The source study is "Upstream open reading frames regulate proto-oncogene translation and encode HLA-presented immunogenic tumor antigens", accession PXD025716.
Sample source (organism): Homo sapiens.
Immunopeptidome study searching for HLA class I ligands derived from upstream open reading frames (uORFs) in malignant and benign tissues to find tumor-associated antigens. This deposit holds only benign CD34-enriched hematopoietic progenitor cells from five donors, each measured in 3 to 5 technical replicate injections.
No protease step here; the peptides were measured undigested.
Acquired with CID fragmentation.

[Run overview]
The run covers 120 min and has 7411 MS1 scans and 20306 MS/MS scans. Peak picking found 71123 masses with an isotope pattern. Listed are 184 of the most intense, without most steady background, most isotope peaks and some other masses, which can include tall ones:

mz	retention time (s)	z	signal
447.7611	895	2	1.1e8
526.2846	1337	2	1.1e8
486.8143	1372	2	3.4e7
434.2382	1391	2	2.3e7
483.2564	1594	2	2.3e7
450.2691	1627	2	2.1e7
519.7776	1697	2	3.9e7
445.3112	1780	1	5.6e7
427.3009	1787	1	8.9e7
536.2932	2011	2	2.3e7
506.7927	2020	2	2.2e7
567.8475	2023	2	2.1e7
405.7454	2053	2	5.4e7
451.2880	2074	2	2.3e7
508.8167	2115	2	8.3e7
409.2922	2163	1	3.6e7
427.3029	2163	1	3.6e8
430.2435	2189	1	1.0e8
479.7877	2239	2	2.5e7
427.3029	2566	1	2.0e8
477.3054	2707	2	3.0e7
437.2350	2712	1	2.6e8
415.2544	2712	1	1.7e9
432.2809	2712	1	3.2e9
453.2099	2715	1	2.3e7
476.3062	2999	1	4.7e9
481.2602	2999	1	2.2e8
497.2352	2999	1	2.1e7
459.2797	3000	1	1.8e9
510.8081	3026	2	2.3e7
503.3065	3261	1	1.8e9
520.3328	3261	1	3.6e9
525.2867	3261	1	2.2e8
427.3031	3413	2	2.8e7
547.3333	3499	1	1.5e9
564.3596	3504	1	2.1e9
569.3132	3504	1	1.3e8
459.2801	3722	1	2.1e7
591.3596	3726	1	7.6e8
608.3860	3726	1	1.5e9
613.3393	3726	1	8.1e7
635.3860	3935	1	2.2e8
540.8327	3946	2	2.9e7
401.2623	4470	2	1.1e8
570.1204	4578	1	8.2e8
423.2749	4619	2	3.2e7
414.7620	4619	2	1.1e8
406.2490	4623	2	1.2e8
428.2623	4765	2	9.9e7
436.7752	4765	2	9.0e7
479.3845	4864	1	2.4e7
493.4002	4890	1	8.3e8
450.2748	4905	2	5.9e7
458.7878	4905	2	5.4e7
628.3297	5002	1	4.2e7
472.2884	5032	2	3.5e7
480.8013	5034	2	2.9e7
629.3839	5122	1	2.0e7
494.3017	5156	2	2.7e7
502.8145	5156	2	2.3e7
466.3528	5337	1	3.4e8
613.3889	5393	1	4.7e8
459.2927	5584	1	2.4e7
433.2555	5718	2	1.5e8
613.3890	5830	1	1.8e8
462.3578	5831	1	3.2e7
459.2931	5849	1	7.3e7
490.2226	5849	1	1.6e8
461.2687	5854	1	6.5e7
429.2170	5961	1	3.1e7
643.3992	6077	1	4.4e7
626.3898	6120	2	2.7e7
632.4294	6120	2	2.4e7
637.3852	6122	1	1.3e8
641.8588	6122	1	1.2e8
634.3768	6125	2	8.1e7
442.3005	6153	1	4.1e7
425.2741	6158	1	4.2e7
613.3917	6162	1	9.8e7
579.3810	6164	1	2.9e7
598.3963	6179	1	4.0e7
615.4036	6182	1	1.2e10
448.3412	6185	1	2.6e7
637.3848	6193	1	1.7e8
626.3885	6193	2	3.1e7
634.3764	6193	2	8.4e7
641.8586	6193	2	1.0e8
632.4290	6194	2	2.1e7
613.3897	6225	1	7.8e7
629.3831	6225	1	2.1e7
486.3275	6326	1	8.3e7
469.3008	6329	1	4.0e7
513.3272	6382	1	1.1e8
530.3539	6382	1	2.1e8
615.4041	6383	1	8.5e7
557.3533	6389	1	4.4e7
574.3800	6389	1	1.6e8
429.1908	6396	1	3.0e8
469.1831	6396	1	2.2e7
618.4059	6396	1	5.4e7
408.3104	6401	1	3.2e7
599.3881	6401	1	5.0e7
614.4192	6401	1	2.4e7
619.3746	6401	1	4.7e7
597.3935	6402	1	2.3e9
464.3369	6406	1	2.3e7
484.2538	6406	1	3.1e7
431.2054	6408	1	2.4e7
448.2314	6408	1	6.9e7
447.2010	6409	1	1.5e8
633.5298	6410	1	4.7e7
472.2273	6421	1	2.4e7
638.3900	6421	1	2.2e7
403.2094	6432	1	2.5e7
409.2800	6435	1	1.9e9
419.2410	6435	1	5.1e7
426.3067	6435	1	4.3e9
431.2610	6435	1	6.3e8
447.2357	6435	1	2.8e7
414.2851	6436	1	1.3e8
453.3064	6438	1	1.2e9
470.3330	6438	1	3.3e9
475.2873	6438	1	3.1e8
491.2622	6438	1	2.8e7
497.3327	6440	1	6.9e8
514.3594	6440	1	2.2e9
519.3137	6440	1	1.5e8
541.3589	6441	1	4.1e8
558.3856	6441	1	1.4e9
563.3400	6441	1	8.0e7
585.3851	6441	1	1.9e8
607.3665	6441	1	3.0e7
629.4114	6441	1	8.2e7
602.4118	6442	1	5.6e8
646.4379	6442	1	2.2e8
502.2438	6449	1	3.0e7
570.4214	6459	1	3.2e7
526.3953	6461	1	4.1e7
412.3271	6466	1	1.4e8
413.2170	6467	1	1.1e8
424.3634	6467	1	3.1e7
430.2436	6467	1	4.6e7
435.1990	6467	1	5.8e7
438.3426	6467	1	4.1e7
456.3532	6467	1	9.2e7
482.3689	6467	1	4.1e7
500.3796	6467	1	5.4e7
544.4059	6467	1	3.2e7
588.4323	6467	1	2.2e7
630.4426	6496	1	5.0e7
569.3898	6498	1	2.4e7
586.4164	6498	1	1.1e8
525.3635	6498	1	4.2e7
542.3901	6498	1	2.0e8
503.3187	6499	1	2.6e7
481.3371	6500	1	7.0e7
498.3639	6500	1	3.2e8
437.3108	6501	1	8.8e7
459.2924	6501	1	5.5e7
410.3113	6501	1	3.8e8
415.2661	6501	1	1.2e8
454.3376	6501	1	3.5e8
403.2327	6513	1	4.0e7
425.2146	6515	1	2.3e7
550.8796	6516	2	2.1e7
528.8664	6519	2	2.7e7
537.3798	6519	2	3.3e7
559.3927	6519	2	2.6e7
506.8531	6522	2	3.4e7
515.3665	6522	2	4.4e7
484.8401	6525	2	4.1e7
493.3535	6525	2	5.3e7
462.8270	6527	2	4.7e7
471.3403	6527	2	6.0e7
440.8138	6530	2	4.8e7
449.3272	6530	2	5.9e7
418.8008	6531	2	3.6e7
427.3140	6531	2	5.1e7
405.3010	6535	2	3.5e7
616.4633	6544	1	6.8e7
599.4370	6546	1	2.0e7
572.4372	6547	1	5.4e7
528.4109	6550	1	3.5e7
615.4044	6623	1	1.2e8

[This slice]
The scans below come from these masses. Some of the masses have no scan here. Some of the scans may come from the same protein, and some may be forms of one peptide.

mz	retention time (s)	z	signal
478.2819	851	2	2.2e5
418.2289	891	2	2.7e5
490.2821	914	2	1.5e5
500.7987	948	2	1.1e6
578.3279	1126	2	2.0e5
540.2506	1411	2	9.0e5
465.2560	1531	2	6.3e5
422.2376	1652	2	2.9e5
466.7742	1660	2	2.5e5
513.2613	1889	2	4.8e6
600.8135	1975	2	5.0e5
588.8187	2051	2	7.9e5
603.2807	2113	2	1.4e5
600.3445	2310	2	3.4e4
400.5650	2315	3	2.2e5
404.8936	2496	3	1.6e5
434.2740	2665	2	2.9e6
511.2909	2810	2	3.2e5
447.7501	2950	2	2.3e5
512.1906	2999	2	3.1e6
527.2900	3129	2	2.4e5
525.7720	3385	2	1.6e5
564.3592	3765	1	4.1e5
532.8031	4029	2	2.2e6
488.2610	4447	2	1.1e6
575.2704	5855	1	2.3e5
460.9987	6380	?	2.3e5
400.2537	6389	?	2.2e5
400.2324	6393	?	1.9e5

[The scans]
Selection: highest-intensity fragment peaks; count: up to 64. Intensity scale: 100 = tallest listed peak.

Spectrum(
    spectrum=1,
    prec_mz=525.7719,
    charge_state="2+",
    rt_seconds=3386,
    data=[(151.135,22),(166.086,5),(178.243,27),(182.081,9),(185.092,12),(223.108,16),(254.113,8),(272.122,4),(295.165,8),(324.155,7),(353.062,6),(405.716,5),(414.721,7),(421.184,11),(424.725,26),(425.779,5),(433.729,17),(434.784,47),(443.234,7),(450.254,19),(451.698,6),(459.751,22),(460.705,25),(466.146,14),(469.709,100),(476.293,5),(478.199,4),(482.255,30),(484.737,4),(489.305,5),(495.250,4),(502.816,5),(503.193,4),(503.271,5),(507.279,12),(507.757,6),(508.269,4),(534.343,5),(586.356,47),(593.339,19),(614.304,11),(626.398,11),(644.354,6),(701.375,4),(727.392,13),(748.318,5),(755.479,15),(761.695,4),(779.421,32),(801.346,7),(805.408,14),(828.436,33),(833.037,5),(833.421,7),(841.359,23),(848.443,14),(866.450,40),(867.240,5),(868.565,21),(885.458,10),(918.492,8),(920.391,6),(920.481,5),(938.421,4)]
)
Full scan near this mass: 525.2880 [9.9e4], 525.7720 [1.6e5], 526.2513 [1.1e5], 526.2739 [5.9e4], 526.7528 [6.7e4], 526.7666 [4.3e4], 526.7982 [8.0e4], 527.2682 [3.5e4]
Matched peaks: 166.086: y1; 223.108: y2; 324.155: y3; 593.339: y5; 779.421: y6; 866.450: y7; 433.729: y7²⁺; 482.255: y8²⁺; 185.092: b2; 272.122: b3; 614.304: b5; 727.392: b6; 828.436: b7; 414.721: b7²⁺; 885.458: b8; 443.234: b8²⁺; 848.443: y7-H2O; 424.725: y7-H2O²⁺; 254.113: b3-H2O; 405.716: b7-H2O²⁺
ID: SPSWRLTGF
Confidence: 99%

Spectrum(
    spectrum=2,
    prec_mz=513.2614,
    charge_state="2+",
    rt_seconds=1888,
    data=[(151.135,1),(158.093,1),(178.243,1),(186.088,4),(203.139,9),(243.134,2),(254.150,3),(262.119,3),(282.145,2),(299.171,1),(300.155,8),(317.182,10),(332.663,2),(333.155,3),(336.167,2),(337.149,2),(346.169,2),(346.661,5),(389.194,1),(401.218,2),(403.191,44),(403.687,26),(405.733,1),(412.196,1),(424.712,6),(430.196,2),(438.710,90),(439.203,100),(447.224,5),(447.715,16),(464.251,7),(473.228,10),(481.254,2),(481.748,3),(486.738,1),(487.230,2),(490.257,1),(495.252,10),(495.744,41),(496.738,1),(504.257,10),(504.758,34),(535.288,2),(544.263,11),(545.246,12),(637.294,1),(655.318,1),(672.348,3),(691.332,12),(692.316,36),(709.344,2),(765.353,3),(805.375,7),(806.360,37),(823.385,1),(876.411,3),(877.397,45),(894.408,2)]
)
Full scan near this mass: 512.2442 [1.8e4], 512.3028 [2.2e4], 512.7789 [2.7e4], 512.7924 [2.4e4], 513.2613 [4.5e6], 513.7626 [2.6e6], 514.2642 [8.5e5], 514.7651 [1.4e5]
Matched peaks: 203.139: y2; 317.182: y3; 464.251: y4; 535.288: y5; 672.348: y6; 709.344: b6; 823.385: b7; 412.196: b7²⁺; 447.715: b8²⁺; 299.171: y3-H2O; 300.155: y3-NH3; 447.224: y4-NH3; 655.318: y6-NH3; 336.167: b3-H2O; 337.149: b3-NH3; 473.228: b4-H2O; 544.263: b5-H2O; 545.246: b5-NH3; 691.332: b6-H2O; 692.316: b6-NH3; 346.169: b6-H2O²⁺; 346.661: b6-NH3²⁺; 805.375: b7-H2O; 806.360: b7-NH3; 403.191: b7-H2O²⁺; 403.687: b7-NH3²⁺; 876.411: b8-H2O; 877.397: b8-NH3; 438.710: b8-H2O²⁺; 439.203: b8-NH3²⁺; 504.257: precursor-H2O²⁺; 158.093: internal-NA-CO; 186.088: internal-NA; 262.119: internal-FN; 333.155: internal-AFN
ID: QPQHAFNAL
Confidence: 99%

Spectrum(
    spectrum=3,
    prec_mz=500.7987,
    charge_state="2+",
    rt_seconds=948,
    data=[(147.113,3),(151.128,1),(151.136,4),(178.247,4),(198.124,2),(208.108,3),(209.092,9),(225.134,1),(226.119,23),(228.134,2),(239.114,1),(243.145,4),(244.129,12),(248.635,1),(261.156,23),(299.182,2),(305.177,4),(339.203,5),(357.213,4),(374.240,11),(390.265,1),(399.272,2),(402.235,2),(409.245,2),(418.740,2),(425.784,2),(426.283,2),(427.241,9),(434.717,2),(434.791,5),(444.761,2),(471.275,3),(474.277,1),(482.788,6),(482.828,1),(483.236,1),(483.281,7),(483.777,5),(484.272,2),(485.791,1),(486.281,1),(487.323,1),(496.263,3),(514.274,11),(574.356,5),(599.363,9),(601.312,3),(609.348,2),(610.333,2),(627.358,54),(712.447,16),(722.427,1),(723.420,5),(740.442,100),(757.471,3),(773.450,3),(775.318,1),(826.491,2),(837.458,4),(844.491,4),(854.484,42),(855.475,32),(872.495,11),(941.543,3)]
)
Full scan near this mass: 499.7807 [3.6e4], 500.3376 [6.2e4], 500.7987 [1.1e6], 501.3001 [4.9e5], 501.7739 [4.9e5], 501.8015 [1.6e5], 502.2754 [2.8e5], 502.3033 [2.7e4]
Matched peaks: 147.113: y1; 261.156: y2; 374.240: y3; 487.323: y4; 574.356: y5; 773.450: y7; 844.491: y8; 299.182: b3; 427.241: b4; 514.274: b5; 627.358: b6; 740.442: b7; 854.484: b8; 243.145: y2-H2O; 244.129: y2-NH3; 357.213: y3-NH3; 496.263: b5-H2O; 248.635: b5-H2O²⁺; 609.348: b6-H2O; 610.333: b6-NH3; 305.177: b6-H2O²⁺; 722.427: b7-H2O; 723.420: b7-NH3; 837.458: b8-NH3; 418.740: b8-H2O²⁺; 486.281: a5; 599.363: a6; 712.447: a7; 826.491: a8; 228.134: internal-LN
ID: RAAQSLLNK
Confidence: 99%

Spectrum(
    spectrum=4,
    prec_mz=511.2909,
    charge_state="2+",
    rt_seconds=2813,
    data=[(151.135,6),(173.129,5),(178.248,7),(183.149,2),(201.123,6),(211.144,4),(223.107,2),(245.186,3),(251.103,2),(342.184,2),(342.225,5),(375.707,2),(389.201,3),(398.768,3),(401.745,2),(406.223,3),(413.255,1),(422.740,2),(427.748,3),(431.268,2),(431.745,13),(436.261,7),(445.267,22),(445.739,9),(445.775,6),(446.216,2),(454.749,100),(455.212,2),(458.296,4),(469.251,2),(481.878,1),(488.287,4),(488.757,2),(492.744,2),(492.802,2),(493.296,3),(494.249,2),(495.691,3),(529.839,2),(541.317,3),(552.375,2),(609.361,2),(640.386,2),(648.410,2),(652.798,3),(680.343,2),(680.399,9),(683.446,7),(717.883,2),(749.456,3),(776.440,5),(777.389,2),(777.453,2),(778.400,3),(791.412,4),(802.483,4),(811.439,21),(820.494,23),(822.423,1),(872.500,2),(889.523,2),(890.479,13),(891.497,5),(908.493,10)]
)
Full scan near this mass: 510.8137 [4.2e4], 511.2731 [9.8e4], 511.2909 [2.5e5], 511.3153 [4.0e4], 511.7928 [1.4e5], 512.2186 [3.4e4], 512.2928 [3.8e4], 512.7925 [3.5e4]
Matched peaks: 609.361: y5; 680.399: y6; 811.439: y7; 406.223: y7²⁺; 908.493: y8; 454.749: y8²⁺; 211.144: b2; 342.184: b3; 541.317: b5; 791.412: b7; 890.479: b8; 445.739: b8²⁺; 183.149: a2; 223.107: internal-SY-CO; 251.103: internal-SY
ID: IPMAKSYVL
Confidence: 99%

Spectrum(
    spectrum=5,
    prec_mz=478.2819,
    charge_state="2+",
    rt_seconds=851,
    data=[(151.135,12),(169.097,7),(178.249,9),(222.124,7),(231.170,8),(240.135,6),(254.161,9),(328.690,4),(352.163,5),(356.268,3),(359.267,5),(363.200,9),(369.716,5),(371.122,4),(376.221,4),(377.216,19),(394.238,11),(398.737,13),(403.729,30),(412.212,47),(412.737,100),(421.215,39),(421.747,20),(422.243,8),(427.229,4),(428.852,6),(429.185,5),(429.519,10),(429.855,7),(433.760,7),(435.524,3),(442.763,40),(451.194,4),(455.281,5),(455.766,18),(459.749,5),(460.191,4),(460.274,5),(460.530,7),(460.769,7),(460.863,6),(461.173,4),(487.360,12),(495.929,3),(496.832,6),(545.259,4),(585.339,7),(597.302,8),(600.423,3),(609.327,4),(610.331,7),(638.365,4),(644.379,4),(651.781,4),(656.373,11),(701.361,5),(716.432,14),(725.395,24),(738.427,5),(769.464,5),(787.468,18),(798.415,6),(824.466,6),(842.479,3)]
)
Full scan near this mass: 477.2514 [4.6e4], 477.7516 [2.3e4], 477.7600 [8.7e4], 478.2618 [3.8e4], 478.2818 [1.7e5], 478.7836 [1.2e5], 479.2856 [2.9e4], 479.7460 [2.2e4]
Matched peaks: 231.170: y2; 359.267: y3; 487.360: y4; 716.432: y7; 787.468: y8; 394.238: y8²⁺; 442.763: y9²⁺; 169.097: b2; 240.135: b3; 597.302: b7; 725.395: b8; 363.200: b8²⁺; 824.466: b9; 412.737: b9²⁺; 769.464: y8-H2O; 433.760: y9-H2O²⁺; 222.124: b3-H2O; 451.194: b6-H2O; 403.729: b9-H2O²⁺; 356.268: internal-KKV
ID: APAGGDKKVI
Confidence: 99%

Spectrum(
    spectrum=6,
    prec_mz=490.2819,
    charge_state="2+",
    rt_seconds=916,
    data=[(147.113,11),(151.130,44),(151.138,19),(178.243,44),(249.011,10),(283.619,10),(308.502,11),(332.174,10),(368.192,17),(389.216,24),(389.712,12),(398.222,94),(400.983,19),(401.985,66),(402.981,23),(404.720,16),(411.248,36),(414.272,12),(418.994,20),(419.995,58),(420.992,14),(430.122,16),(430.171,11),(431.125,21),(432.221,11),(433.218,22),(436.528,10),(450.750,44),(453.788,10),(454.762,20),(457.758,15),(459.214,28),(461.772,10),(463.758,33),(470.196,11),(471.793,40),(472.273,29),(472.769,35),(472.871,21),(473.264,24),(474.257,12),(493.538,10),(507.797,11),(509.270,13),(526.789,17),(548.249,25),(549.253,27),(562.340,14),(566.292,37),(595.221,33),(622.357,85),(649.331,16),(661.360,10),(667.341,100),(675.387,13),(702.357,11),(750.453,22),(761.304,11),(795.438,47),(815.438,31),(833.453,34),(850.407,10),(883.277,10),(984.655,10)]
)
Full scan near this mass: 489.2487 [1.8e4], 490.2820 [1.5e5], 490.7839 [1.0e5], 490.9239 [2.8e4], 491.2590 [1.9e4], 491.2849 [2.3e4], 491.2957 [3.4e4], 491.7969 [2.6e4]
Matched peaks: 147.113: y1; 509.270: y4; 566.292: y5; 667.341: y6; 795.438: y7; 398.222: y7²⁺; 454.762: y8²⁺; 414.272: b4; 833.453: b8; 649.331: y6-H2O; 389.216: y7-H2O²⁺; 389.712: y7-NH3²⁺; 815.438: b8-H2O
ID: ALKTGSFQK
Confidence: 99%

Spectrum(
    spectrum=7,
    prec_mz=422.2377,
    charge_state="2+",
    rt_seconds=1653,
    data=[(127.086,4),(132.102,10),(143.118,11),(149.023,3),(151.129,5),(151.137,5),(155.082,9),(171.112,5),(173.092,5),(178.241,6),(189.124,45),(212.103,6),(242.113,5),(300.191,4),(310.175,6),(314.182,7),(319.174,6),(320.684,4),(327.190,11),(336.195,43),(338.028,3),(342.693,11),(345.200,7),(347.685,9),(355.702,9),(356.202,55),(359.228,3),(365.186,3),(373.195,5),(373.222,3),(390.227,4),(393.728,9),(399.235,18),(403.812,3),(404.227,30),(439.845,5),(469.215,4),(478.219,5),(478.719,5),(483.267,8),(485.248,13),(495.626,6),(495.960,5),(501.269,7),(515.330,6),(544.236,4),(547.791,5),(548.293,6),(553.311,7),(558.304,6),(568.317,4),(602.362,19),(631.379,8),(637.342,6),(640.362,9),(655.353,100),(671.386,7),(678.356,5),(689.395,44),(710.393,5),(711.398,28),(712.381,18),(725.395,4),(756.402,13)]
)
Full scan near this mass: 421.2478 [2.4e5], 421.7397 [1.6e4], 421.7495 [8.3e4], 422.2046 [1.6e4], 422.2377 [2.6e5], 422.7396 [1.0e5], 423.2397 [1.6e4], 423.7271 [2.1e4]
Matched peaks: 132.102: y1; 189.124: y2; 359.228: y4; 515.330: y5; 602.362: y6; 689.395: y7; 345.200: y7²⁺; 393.728: y8²⁺; 155.082: b2; 242.113: b3; 485.248: b5; 655.353: b7; 712.381: b8; 171.112: y2-H2O; 671.386: y7-H2O; 336.195: y7-H2O²⁺; 637.342: b7-H2O; 319.174: b7-H2O²⁺; 347.685: b8-H2O²⁺; 127.086: a2
ID: GPSSRGIGL
Confidence: 99%

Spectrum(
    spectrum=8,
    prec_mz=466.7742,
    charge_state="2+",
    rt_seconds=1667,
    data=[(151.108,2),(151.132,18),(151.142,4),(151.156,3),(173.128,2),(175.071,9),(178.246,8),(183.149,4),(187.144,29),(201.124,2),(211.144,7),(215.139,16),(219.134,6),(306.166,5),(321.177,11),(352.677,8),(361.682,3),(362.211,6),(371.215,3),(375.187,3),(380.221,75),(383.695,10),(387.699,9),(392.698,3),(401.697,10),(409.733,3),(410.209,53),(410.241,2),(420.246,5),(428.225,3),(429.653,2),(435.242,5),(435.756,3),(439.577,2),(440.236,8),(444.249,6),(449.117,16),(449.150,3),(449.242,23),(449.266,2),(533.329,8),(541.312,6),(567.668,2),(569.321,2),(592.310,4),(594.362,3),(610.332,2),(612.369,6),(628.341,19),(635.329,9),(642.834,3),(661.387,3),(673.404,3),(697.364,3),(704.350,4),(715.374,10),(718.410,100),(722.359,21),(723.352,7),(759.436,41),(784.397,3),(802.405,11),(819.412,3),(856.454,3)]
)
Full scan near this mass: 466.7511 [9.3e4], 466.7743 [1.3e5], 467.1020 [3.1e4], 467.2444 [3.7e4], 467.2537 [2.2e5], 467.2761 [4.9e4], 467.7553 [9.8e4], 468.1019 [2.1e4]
Matched peaks: 321.177: y3; 420.246: y4; 533.329: y5; 661.387: y6; 718.410: y7; 215.139: b2; 612.369: b6; 594.362: b6-H2O; 187.144: a2
ID: TLGQIVSSK
Confidence: 99%

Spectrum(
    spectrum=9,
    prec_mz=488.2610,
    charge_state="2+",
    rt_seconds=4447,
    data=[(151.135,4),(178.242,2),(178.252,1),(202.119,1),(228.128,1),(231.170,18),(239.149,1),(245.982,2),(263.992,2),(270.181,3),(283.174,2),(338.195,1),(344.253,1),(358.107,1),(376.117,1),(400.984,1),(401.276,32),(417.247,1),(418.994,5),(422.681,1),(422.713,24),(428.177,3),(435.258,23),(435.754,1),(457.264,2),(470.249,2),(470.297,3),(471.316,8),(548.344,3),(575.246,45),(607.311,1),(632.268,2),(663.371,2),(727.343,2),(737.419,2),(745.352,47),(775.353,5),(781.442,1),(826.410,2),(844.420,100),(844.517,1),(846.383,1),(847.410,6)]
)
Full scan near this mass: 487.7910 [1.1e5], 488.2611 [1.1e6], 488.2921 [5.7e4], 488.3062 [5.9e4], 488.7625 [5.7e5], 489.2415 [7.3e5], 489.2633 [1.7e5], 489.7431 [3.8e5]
Matched peaks: 231.170: y2; 344.253: y3; 401.276: y4; 548.344: y5; 663.371: y6; 428.177: b4; 575.246: b5; 632.268: b6; 745.352: b7; 844.420: b8; 727.343: b7-H2O; 826.410: b8-H2O; 270.181: internal-GLV; 417.247: internal-FGLV
ID: SPQDFGLVL
Confidence: 98%

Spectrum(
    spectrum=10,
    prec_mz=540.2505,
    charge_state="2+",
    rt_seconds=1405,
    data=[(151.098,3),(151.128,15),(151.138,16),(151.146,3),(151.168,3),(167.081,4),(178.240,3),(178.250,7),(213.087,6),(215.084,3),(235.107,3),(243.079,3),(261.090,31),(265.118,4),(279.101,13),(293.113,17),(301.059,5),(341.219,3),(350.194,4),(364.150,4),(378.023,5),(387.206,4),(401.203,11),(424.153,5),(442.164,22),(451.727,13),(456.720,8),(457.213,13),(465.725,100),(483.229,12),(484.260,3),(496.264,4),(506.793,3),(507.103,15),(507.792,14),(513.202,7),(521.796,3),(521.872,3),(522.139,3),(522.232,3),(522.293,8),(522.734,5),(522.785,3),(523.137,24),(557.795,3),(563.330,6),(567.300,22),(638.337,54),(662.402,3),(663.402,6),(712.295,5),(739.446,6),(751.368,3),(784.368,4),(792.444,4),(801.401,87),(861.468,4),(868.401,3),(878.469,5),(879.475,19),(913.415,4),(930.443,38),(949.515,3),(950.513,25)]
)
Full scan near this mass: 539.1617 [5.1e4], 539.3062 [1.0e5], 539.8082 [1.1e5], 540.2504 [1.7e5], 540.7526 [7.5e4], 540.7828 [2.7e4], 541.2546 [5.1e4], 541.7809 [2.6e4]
Matched peaks: 279.101: y2; 442.164: y3; 513.202: y4; 712.295: y6; 868.401: y7; 483.229: y8²⁺; 496.264: b4; 567.300: b5; 638.337: b6; 801.401: b7; 401.203: b7²⁺; 930.443: b8; 465.725: b8²⁺; 261.090: y2-H2O; 424.153: y3-H2O; 350.194: b3-H2O; 784.368: b7-NH3; 913.415: b8-NH3; 456.720: b8-H2O²⁺; 457.213: b8-NH3²⁺; 235.107: internal-AY; 265.118: internal-YE-CO; 293.113: internal-YE; 364.150: internal-AYE
ID: NPRQAAYEM
Confidence: 99%

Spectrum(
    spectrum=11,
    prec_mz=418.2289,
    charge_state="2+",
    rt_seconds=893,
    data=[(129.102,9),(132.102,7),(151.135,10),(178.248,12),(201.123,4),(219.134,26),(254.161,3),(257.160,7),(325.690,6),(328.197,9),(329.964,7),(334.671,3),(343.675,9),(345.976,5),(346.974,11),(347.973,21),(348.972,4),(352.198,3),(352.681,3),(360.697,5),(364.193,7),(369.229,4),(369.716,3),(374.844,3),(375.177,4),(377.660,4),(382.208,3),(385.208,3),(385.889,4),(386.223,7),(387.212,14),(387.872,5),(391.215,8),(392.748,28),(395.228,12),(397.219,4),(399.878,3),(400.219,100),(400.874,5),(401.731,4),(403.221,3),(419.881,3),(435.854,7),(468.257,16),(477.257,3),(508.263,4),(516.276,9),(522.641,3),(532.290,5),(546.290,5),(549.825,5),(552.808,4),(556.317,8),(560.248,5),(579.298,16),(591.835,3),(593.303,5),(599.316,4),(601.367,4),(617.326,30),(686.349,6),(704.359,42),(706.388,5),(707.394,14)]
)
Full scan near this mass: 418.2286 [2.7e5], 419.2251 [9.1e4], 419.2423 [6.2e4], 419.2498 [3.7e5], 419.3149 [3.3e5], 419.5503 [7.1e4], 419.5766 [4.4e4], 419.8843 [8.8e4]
Matched peaks: 132.102: y1; 219.134: y2; 508.263: y5; 579.298: y6; 707.394: y7; 257.160: b3; 328.197: b4; 516.276: b6; 617.326: b7; 704.359: b8; 352.681: b8²⁺; 201.123: y2-H2O; 403.221: y4-H2O; 397.219: b5-H2O; 599.316: b7-H2O; 686.349: b8-H2O; 343.675: b8-H2O²⁺
ID: GAKASTTSL
Confidence: 99%

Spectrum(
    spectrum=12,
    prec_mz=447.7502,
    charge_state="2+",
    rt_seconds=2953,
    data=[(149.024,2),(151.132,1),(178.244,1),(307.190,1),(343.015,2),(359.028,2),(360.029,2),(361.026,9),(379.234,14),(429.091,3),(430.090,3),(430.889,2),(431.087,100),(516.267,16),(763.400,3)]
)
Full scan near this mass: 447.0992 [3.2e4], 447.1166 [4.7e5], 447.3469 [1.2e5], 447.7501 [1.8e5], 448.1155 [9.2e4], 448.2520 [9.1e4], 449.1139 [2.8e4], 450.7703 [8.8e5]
Matched peaks: 516.267: y5; 379.234: b4; 763.400: b8
ID: LPPAPGTEL
Confidence: 90%

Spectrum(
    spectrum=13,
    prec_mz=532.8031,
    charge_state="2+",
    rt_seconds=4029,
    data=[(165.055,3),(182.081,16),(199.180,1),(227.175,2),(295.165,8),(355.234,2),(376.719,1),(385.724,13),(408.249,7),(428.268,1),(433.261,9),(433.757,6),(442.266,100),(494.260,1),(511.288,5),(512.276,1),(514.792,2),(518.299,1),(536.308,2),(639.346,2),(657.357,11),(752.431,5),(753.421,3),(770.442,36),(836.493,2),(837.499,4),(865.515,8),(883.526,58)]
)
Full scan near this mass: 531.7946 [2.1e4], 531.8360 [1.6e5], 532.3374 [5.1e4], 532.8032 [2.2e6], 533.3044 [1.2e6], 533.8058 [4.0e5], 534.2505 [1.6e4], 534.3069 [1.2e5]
Matched peaks: 182.081: y1; 295.165: y2; 408.249: y3; 536.308: y4; 657.357: b6; 770.442: b7; 883.526: b8; 518.299: y4-H2O; 511.288: b5-H2O; 512.276: b5-NH3; 639.346: b6-H2O; 752.431: b7-H2O; 753.421: b7-NH3; 865.515: b8-H2O; 199.180: internal-LL-CO; 227.175: internal-LL; 355.234: internal-QLL
ID: QLTSVQLLY
Confidence: 98%

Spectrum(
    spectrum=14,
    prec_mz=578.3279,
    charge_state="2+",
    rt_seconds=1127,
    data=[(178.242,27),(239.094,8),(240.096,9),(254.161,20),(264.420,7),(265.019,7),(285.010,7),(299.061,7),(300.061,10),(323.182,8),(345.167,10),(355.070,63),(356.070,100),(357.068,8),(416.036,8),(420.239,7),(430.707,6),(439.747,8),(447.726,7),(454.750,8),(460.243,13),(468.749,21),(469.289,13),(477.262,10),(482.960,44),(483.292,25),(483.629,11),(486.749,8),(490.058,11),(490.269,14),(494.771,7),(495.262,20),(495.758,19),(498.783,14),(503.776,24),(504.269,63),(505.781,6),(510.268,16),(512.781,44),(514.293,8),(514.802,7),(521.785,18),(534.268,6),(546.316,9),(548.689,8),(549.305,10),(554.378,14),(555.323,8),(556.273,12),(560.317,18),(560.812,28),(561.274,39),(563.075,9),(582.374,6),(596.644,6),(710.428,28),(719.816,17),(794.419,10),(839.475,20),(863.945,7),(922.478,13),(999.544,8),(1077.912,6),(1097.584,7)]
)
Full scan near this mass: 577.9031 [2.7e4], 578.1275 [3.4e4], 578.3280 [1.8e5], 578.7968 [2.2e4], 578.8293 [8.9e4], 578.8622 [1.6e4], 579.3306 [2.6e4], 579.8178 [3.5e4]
Matched peaks: 999.544: y9; 254.161: b2; 469.289: b4; 582.374: b5; 710.428: b6; 839.475: b7; 420.239: b7²⁺; 477.262: b8²⁺; 512.781: b9²⁺; 556.273: y5-H2O; 323.182: b3-H2O; 468.749: b8-NH3²⁺; 503.776: b9-H2O²⁺; 504.269: b9-NH3²⁺; 554.378: a5
ID: RPSKIQENAL
Confidence: 99%

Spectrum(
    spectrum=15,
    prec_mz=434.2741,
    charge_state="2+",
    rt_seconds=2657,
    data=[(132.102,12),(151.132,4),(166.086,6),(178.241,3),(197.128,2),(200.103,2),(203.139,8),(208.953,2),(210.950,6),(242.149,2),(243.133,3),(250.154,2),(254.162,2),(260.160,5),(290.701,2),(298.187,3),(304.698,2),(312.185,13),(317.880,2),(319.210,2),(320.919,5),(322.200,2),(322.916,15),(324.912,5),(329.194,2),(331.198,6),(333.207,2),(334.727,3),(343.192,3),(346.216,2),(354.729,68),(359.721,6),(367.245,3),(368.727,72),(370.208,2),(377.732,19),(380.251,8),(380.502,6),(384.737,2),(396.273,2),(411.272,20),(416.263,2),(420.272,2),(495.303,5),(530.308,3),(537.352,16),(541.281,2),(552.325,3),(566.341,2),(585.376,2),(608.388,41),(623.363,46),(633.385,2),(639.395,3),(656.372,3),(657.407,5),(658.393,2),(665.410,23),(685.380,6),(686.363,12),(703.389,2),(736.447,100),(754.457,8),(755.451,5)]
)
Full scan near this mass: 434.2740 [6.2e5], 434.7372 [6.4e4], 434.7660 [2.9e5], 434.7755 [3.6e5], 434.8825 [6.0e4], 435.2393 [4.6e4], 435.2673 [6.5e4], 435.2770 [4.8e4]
Matched peaks: 132.102: y1; 203.139: y2; 260.160: y3; 331.198: y4; 657.407: y7; 754.457: y8; 377.732: y8²⁺; 367.245: b3; 537.352: b5; 608.388: b6; 304.698: b6²⁺; 665.410: b7; 333.207: b7²⁺; 736.447: b8; 368.727: b8²⁺; 242.149: y3-H2O; 359.721: b8-H2O²⁺; 200.103: internal-AGA; 254.162: internal-PR; 495.303: internal-PRGLA; 552.325: internal-PRGLAG
ID: LPRGLAGAL
Confidence: 99%

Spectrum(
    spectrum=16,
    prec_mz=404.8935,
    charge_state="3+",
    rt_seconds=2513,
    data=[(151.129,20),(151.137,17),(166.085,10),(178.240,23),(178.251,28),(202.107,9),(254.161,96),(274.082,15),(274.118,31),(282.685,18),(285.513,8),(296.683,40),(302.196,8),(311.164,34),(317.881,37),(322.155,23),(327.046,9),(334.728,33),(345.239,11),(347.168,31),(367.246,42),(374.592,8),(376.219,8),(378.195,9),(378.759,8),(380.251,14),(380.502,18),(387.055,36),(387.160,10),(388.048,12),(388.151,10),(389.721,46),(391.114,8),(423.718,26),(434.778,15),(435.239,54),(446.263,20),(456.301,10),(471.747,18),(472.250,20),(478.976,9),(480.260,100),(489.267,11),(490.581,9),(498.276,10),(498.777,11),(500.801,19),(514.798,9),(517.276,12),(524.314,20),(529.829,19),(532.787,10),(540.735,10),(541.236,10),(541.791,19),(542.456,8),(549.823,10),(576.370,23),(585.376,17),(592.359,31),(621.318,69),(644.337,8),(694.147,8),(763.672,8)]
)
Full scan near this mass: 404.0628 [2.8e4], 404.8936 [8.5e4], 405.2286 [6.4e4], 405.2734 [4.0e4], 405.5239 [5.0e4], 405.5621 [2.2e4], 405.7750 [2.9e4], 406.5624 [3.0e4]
Matched peaks: 322.155: y2; 435.239: y3; 621.318: y4; 311.164: y4²⁺; 423.718: y6²⁺; 480.260: y7²⁺; 254.161: b2; 367.246: b3; 592.359: b5; 296.683: b5²⁺; 389.721: b6²⁺; 446.263: b7²⁺; 524.314: b8²⁺; 471.747: y7-NH3²⁺; 472.250: y7-NH3²⁺ iso1
ID: RPIPQWIRM(ox)
Confidence: 99%

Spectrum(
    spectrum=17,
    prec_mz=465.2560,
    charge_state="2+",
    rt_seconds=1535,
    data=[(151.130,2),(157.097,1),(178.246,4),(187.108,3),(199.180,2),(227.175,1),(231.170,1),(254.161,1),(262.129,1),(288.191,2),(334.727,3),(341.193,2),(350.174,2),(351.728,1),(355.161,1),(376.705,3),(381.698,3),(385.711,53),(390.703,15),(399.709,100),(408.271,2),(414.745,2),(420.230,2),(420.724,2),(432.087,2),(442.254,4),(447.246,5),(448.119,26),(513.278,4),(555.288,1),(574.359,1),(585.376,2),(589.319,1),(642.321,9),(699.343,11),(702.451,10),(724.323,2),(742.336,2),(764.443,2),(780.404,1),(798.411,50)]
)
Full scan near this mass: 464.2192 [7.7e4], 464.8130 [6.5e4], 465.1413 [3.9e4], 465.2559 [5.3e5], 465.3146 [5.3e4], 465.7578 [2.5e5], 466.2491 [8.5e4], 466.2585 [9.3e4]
Matched peaks: 231.170: y2; 288.191: y3; 589.319: y6; 341.193: b3; 513.278: b5; 642.321: b6; 699.343: b7; 350.174: b7²⁺; 798.411: b8; 399.709: b8²⁺; 780.404: b8-H2O; 390.703: b8-H2O²⁺; 157.097: a2; 254.161: internal-PR; 555.288: internal-PRTAE
ID: SPRTAEGVL
Confidence: 99%

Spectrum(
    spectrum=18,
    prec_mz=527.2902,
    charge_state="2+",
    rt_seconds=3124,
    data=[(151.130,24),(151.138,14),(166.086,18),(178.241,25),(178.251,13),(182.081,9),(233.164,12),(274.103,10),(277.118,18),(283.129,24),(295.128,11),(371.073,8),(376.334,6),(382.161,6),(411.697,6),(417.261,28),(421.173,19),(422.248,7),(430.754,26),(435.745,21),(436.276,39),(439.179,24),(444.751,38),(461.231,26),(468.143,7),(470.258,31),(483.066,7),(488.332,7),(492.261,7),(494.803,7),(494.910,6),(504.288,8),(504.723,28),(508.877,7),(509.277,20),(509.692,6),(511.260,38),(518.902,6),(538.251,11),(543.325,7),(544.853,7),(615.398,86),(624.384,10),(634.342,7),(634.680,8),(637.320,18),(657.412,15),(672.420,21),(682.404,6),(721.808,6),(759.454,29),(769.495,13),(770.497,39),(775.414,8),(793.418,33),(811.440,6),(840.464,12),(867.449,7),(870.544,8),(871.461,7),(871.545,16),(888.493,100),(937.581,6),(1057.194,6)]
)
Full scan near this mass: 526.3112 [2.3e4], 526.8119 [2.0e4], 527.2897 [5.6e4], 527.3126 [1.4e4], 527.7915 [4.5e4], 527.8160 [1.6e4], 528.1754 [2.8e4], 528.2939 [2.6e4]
Matched peaks: 166.086: y1; 295.128: y2; 382.161: y3; 439.179: y4; 538.251: y5; 637.320: y6; 793.418: y7; 417.261: b3; 615.398: b5; 672.420: b6; 759.454: b7; 888.493: b8; 444.751: b8²⁺; 277.118: y2-H2O; 421.173: y4-H2O; 775.414: y7-H2O; 871.461: b8-NH3; 435.745: b8-H2O²⁺; 233.164: a2; 274.103: internal-GSE
ID: FIRVVGSEF
Confidence: 99%

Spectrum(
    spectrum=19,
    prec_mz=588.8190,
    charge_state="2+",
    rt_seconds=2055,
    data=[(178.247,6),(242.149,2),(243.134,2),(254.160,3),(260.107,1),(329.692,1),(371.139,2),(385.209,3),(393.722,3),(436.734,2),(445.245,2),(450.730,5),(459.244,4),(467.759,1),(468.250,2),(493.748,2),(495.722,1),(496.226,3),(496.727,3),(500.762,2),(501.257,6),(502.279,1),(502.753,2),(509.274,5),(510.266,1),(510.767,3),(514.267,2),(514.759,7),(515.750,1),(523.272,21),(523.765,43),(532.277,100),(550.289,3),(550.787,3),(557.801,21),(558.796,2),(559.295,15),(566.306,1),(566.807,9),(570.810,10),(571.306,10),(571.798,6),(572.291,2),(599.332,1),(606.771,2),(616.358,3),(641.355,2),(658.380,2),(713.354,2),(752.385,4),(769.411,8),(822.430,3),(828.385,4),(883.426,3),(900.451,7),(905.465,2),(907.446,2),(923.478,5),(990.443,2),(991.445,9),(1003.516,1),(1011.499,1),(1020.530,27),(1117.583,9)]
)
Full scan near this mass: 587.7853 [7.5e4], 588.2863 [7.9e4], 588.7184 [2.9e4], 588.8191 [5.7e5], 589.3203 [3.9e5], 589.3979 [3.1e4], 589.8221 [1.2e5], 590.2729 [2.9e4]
Matched peaks: 822.430: y6; 923.478: y7; 1020.530: y8; 510.767: y8²⁺; 254.160: b2; 502.279: b4; 658.380: b5; 329.692: b5²⁺; 393.722: b6²⁺; 459.244: b7²⁺; 523.272: b8²⁺; 242.149: y2-H2O; 243.134: y2-NH3; 905.465: y7-H2O; 1003.516: y8-NH3; 641.355: b5-NH3; 769.411: b6-NH3; 385.209: b6-NH3²⁺; 900.451: b7-NH3; 450.730: b7-NH3²⁺; 514.267: b8-H2O²⁺; 514.759: b8-NH3²⁺
ID: RPTFRQMQL
Confidence: 99%

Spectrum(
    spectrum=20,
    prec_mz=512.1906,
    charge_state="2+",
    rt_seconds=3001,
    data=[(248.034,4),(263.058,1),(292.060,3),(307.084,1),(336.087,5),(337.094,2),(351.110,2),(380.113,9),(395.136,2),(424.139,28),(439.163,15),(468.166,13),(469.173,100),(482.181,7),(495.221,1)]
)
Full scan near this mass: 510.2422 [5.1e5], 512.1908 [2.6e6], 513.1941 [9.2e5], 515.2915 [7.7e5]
Matched peaks: none
ID: unidentified

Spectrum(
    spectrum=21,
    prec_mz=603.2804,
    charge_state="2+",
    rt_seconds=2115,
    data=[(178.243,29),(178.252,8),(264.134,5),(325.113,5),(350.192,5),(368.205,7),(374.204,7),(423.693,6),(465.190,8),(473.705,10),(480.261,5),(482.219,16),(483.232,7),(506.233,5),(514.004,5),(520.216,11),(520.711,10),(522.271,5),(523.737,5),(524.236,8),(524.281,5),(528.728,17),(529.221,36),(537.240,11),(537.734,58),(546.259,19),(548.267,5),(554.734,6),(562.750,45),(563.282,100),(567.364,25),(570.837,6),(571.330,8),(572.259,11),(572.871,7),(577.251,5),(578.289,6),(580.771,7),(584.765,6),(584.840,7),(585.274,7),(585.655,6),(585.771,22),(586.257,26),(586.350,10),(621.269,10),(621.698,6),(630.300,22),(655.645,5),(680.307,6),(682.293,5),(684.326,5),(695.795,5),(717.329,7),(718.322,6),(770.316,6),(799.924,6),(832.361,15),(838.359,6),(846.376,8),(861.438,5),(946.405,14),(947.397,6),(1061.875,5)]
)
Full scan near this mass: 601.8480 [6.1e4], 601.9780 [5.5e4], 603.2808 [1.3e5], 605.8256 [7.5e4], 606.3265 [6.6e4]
Matched peaks: none
ID: unknown

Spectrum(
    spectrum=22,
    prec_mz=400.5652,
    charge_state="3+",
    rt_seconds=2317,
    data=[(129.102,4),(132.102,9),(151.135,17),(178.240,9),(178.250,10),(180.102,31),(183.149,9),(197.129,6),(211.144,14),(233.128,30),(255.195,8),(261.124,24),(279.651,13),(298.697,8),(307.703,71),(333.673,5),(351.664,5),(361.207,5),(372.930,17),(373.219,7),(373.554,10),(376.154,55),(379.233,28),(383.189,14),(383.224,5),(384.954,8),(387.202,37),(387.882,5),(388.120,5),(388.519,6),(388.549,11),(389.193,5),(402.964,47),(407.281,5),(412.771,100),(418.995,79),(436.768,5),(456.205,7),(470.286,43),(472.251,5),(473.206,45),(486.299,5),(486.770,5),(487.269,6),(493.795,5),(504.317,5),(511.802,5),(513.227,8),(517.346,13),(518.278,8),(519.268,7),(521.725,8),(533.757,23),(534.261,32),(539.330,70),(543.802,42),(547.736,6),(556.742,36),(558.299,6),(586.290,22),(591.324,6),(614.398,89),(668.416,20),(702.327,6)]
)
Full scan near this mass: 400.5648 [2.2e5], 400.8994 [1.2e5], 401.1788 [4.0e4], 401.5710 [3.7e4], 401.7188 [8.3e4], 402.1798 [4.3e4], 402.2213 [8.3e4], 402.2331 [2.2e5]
Matched peaks: 517.346: y4; 614.398: y5; 307.703: y5²⁺; 412.771: y7²⁺; 470.286: y8²⁺; 543.802: y9²⁺; 261.124: b2; 376.154: b3; 473.206: b4; 586.290: b5; 129.102: y1-H2O; 298.697: y5-H2O²⁺; 511.802: y9-CH4SO²⁺; 197.129: b2-CH4SO; 558.299: a5; 379.233: precursor-CH4SO³⁺; 183.149: internal-PL-CO; 211.144: internal-PL
ID: IM(ox)DPLPLRTK
Confidence: 99%

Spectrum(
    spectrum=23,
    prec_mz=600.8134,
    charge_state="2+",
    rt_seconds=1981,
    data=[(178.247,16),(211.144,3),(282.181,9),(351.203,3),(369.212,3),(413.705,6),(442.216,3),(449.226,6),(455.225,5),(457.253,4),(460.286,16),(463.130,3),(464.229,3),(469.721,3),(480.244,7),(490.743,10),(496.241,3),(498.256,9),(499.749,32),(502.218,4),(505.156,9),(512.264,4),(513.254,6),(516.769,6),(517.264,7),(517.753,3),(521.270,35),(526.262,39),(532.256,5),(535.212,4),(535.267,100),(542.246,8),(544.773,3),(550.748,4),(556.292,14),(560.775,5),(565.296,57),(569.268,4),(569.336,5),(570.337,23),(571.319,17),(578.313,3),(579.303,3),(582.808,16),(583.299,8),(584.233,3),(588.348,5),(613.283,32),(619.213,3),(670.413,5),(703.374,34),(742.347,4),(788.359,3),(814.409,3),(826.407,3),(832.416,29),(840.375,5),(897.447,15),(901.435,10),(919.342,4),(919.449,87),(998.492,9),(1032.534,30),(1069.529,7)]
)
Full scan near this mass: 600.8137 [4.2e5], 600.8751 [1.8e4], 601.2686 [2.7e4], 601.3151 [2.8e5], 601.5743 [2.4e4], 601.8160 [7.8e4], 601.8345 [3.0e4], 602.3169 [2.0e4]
Matched peaks: 460.286: y4; 588.348: y5; 703.374: y6; 832.416: y7; 919.449: y8; 1032.534: y9; 516.769: y9²⁺; 565.296: y10²⁺; 282.181: b3; 369.212: b4; 498.256: b5; 613.283: b6; 897.447: b8; 449.226: b8²⁺; 998.492: b9; 499.749: b9²⁺; 1069.529: b10; 535.267: b10²⁺; 570.337: y5-H2O; 571.319: y5-NH3; 814.409: y7-H2O; 901.435: y8-H2O; 556.292: y10-H2O²⁺; 351.203: b4-H2O; 480.244: b5-H2O; 490.743: b9-H2O²⁺; 526.262: b10-H2O²⁺; 211.144: internal-PL; 457.253: internal-QRTA; 542.246: internal-PLSED
ID: APLSEDQRTAL
Confidence: 99%

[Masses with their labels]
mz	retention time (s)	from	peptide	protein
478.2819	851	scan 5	APAGGDKKVI	YBX1
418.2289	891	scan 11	GAKASTTSL	CMTR1
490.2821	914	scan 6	ALKTGSFQK	PHF8
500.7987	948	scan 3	RAAQSLLNK	DDX19A (or a close relative)
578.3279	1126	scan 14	RPSKIQENAL	DDX19A (or a close relative)
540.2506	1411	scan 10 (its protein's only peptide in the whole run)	NPRQAAYEM	XRN2 (rests on one peptide)
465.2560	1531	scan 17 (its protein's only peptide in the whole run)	SPRTAEGVL	C2CD3 (rests on one peptide)
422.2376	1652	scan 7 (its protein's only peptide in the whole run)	GPSSRGIGL	DERPC (rests on one peptide)
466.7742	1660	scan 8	TLGQIVSSK	CPNE3
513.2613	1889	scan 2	QPQHAFNAL	CITED2
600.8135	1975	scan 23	APLSEDQRTAL	IPO8
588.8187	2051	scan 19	RPTFRQMQL	FLNA (or a close relative)
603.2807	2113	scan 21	unknown	-
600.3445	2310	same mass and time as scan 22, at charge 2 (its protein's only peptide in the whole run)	IM(ox)DPLPLRTK	AHR (rests on one peptide)
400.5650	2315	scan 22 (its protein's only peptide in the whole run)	IM(ox)DPLPLRTK	AHR (rests on one peptide)
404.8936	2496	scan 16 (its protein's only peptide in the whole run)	RPIPQWIRM(ox)	RPL39P5 (or a close relative) (rests on one peptide)
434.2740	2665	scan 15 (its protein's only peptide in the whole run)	LPRGLAGAL	MFNG (rests on one peptide)
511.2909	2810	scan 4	IPMAKSYVL	VPS13A
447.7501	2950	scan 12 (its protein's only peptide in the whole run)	LPPAPGTEL	MRC2 (rests on one peptide)
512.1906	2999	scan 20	unknown	-
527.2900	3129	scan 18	FIRVVGSEF	PSMC4
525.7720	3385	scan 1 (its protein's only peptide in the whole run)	SPSWRLTGF	SEPHS2 (rests on one peptide)
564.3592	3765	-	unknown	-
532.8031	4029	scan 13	QLTSVQLLY	VPS13A
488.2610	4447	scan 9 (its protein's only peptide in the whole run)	SPQDFGLVL	LRRC41 (rests on one peptide)
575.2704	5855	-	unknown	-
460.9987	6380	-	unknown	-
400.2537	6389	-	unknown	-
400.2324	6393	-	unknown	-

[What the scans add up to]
- Scans 3 and 14: 2 peptides of ATP-dependent RNA helicase DDX19A (DDX19A, Q9NUU7). These scans cover residues 55-63 and 113-122 of its 478 residues. Each could also come from a close relative.
- Scans 4 and 13: 2 peptides of Intermembrane lipid transfer protein VPS13A (VPS13A, Q96RL7). These scans cover residues 712-720 and 1901-1909 of its 3174 residues.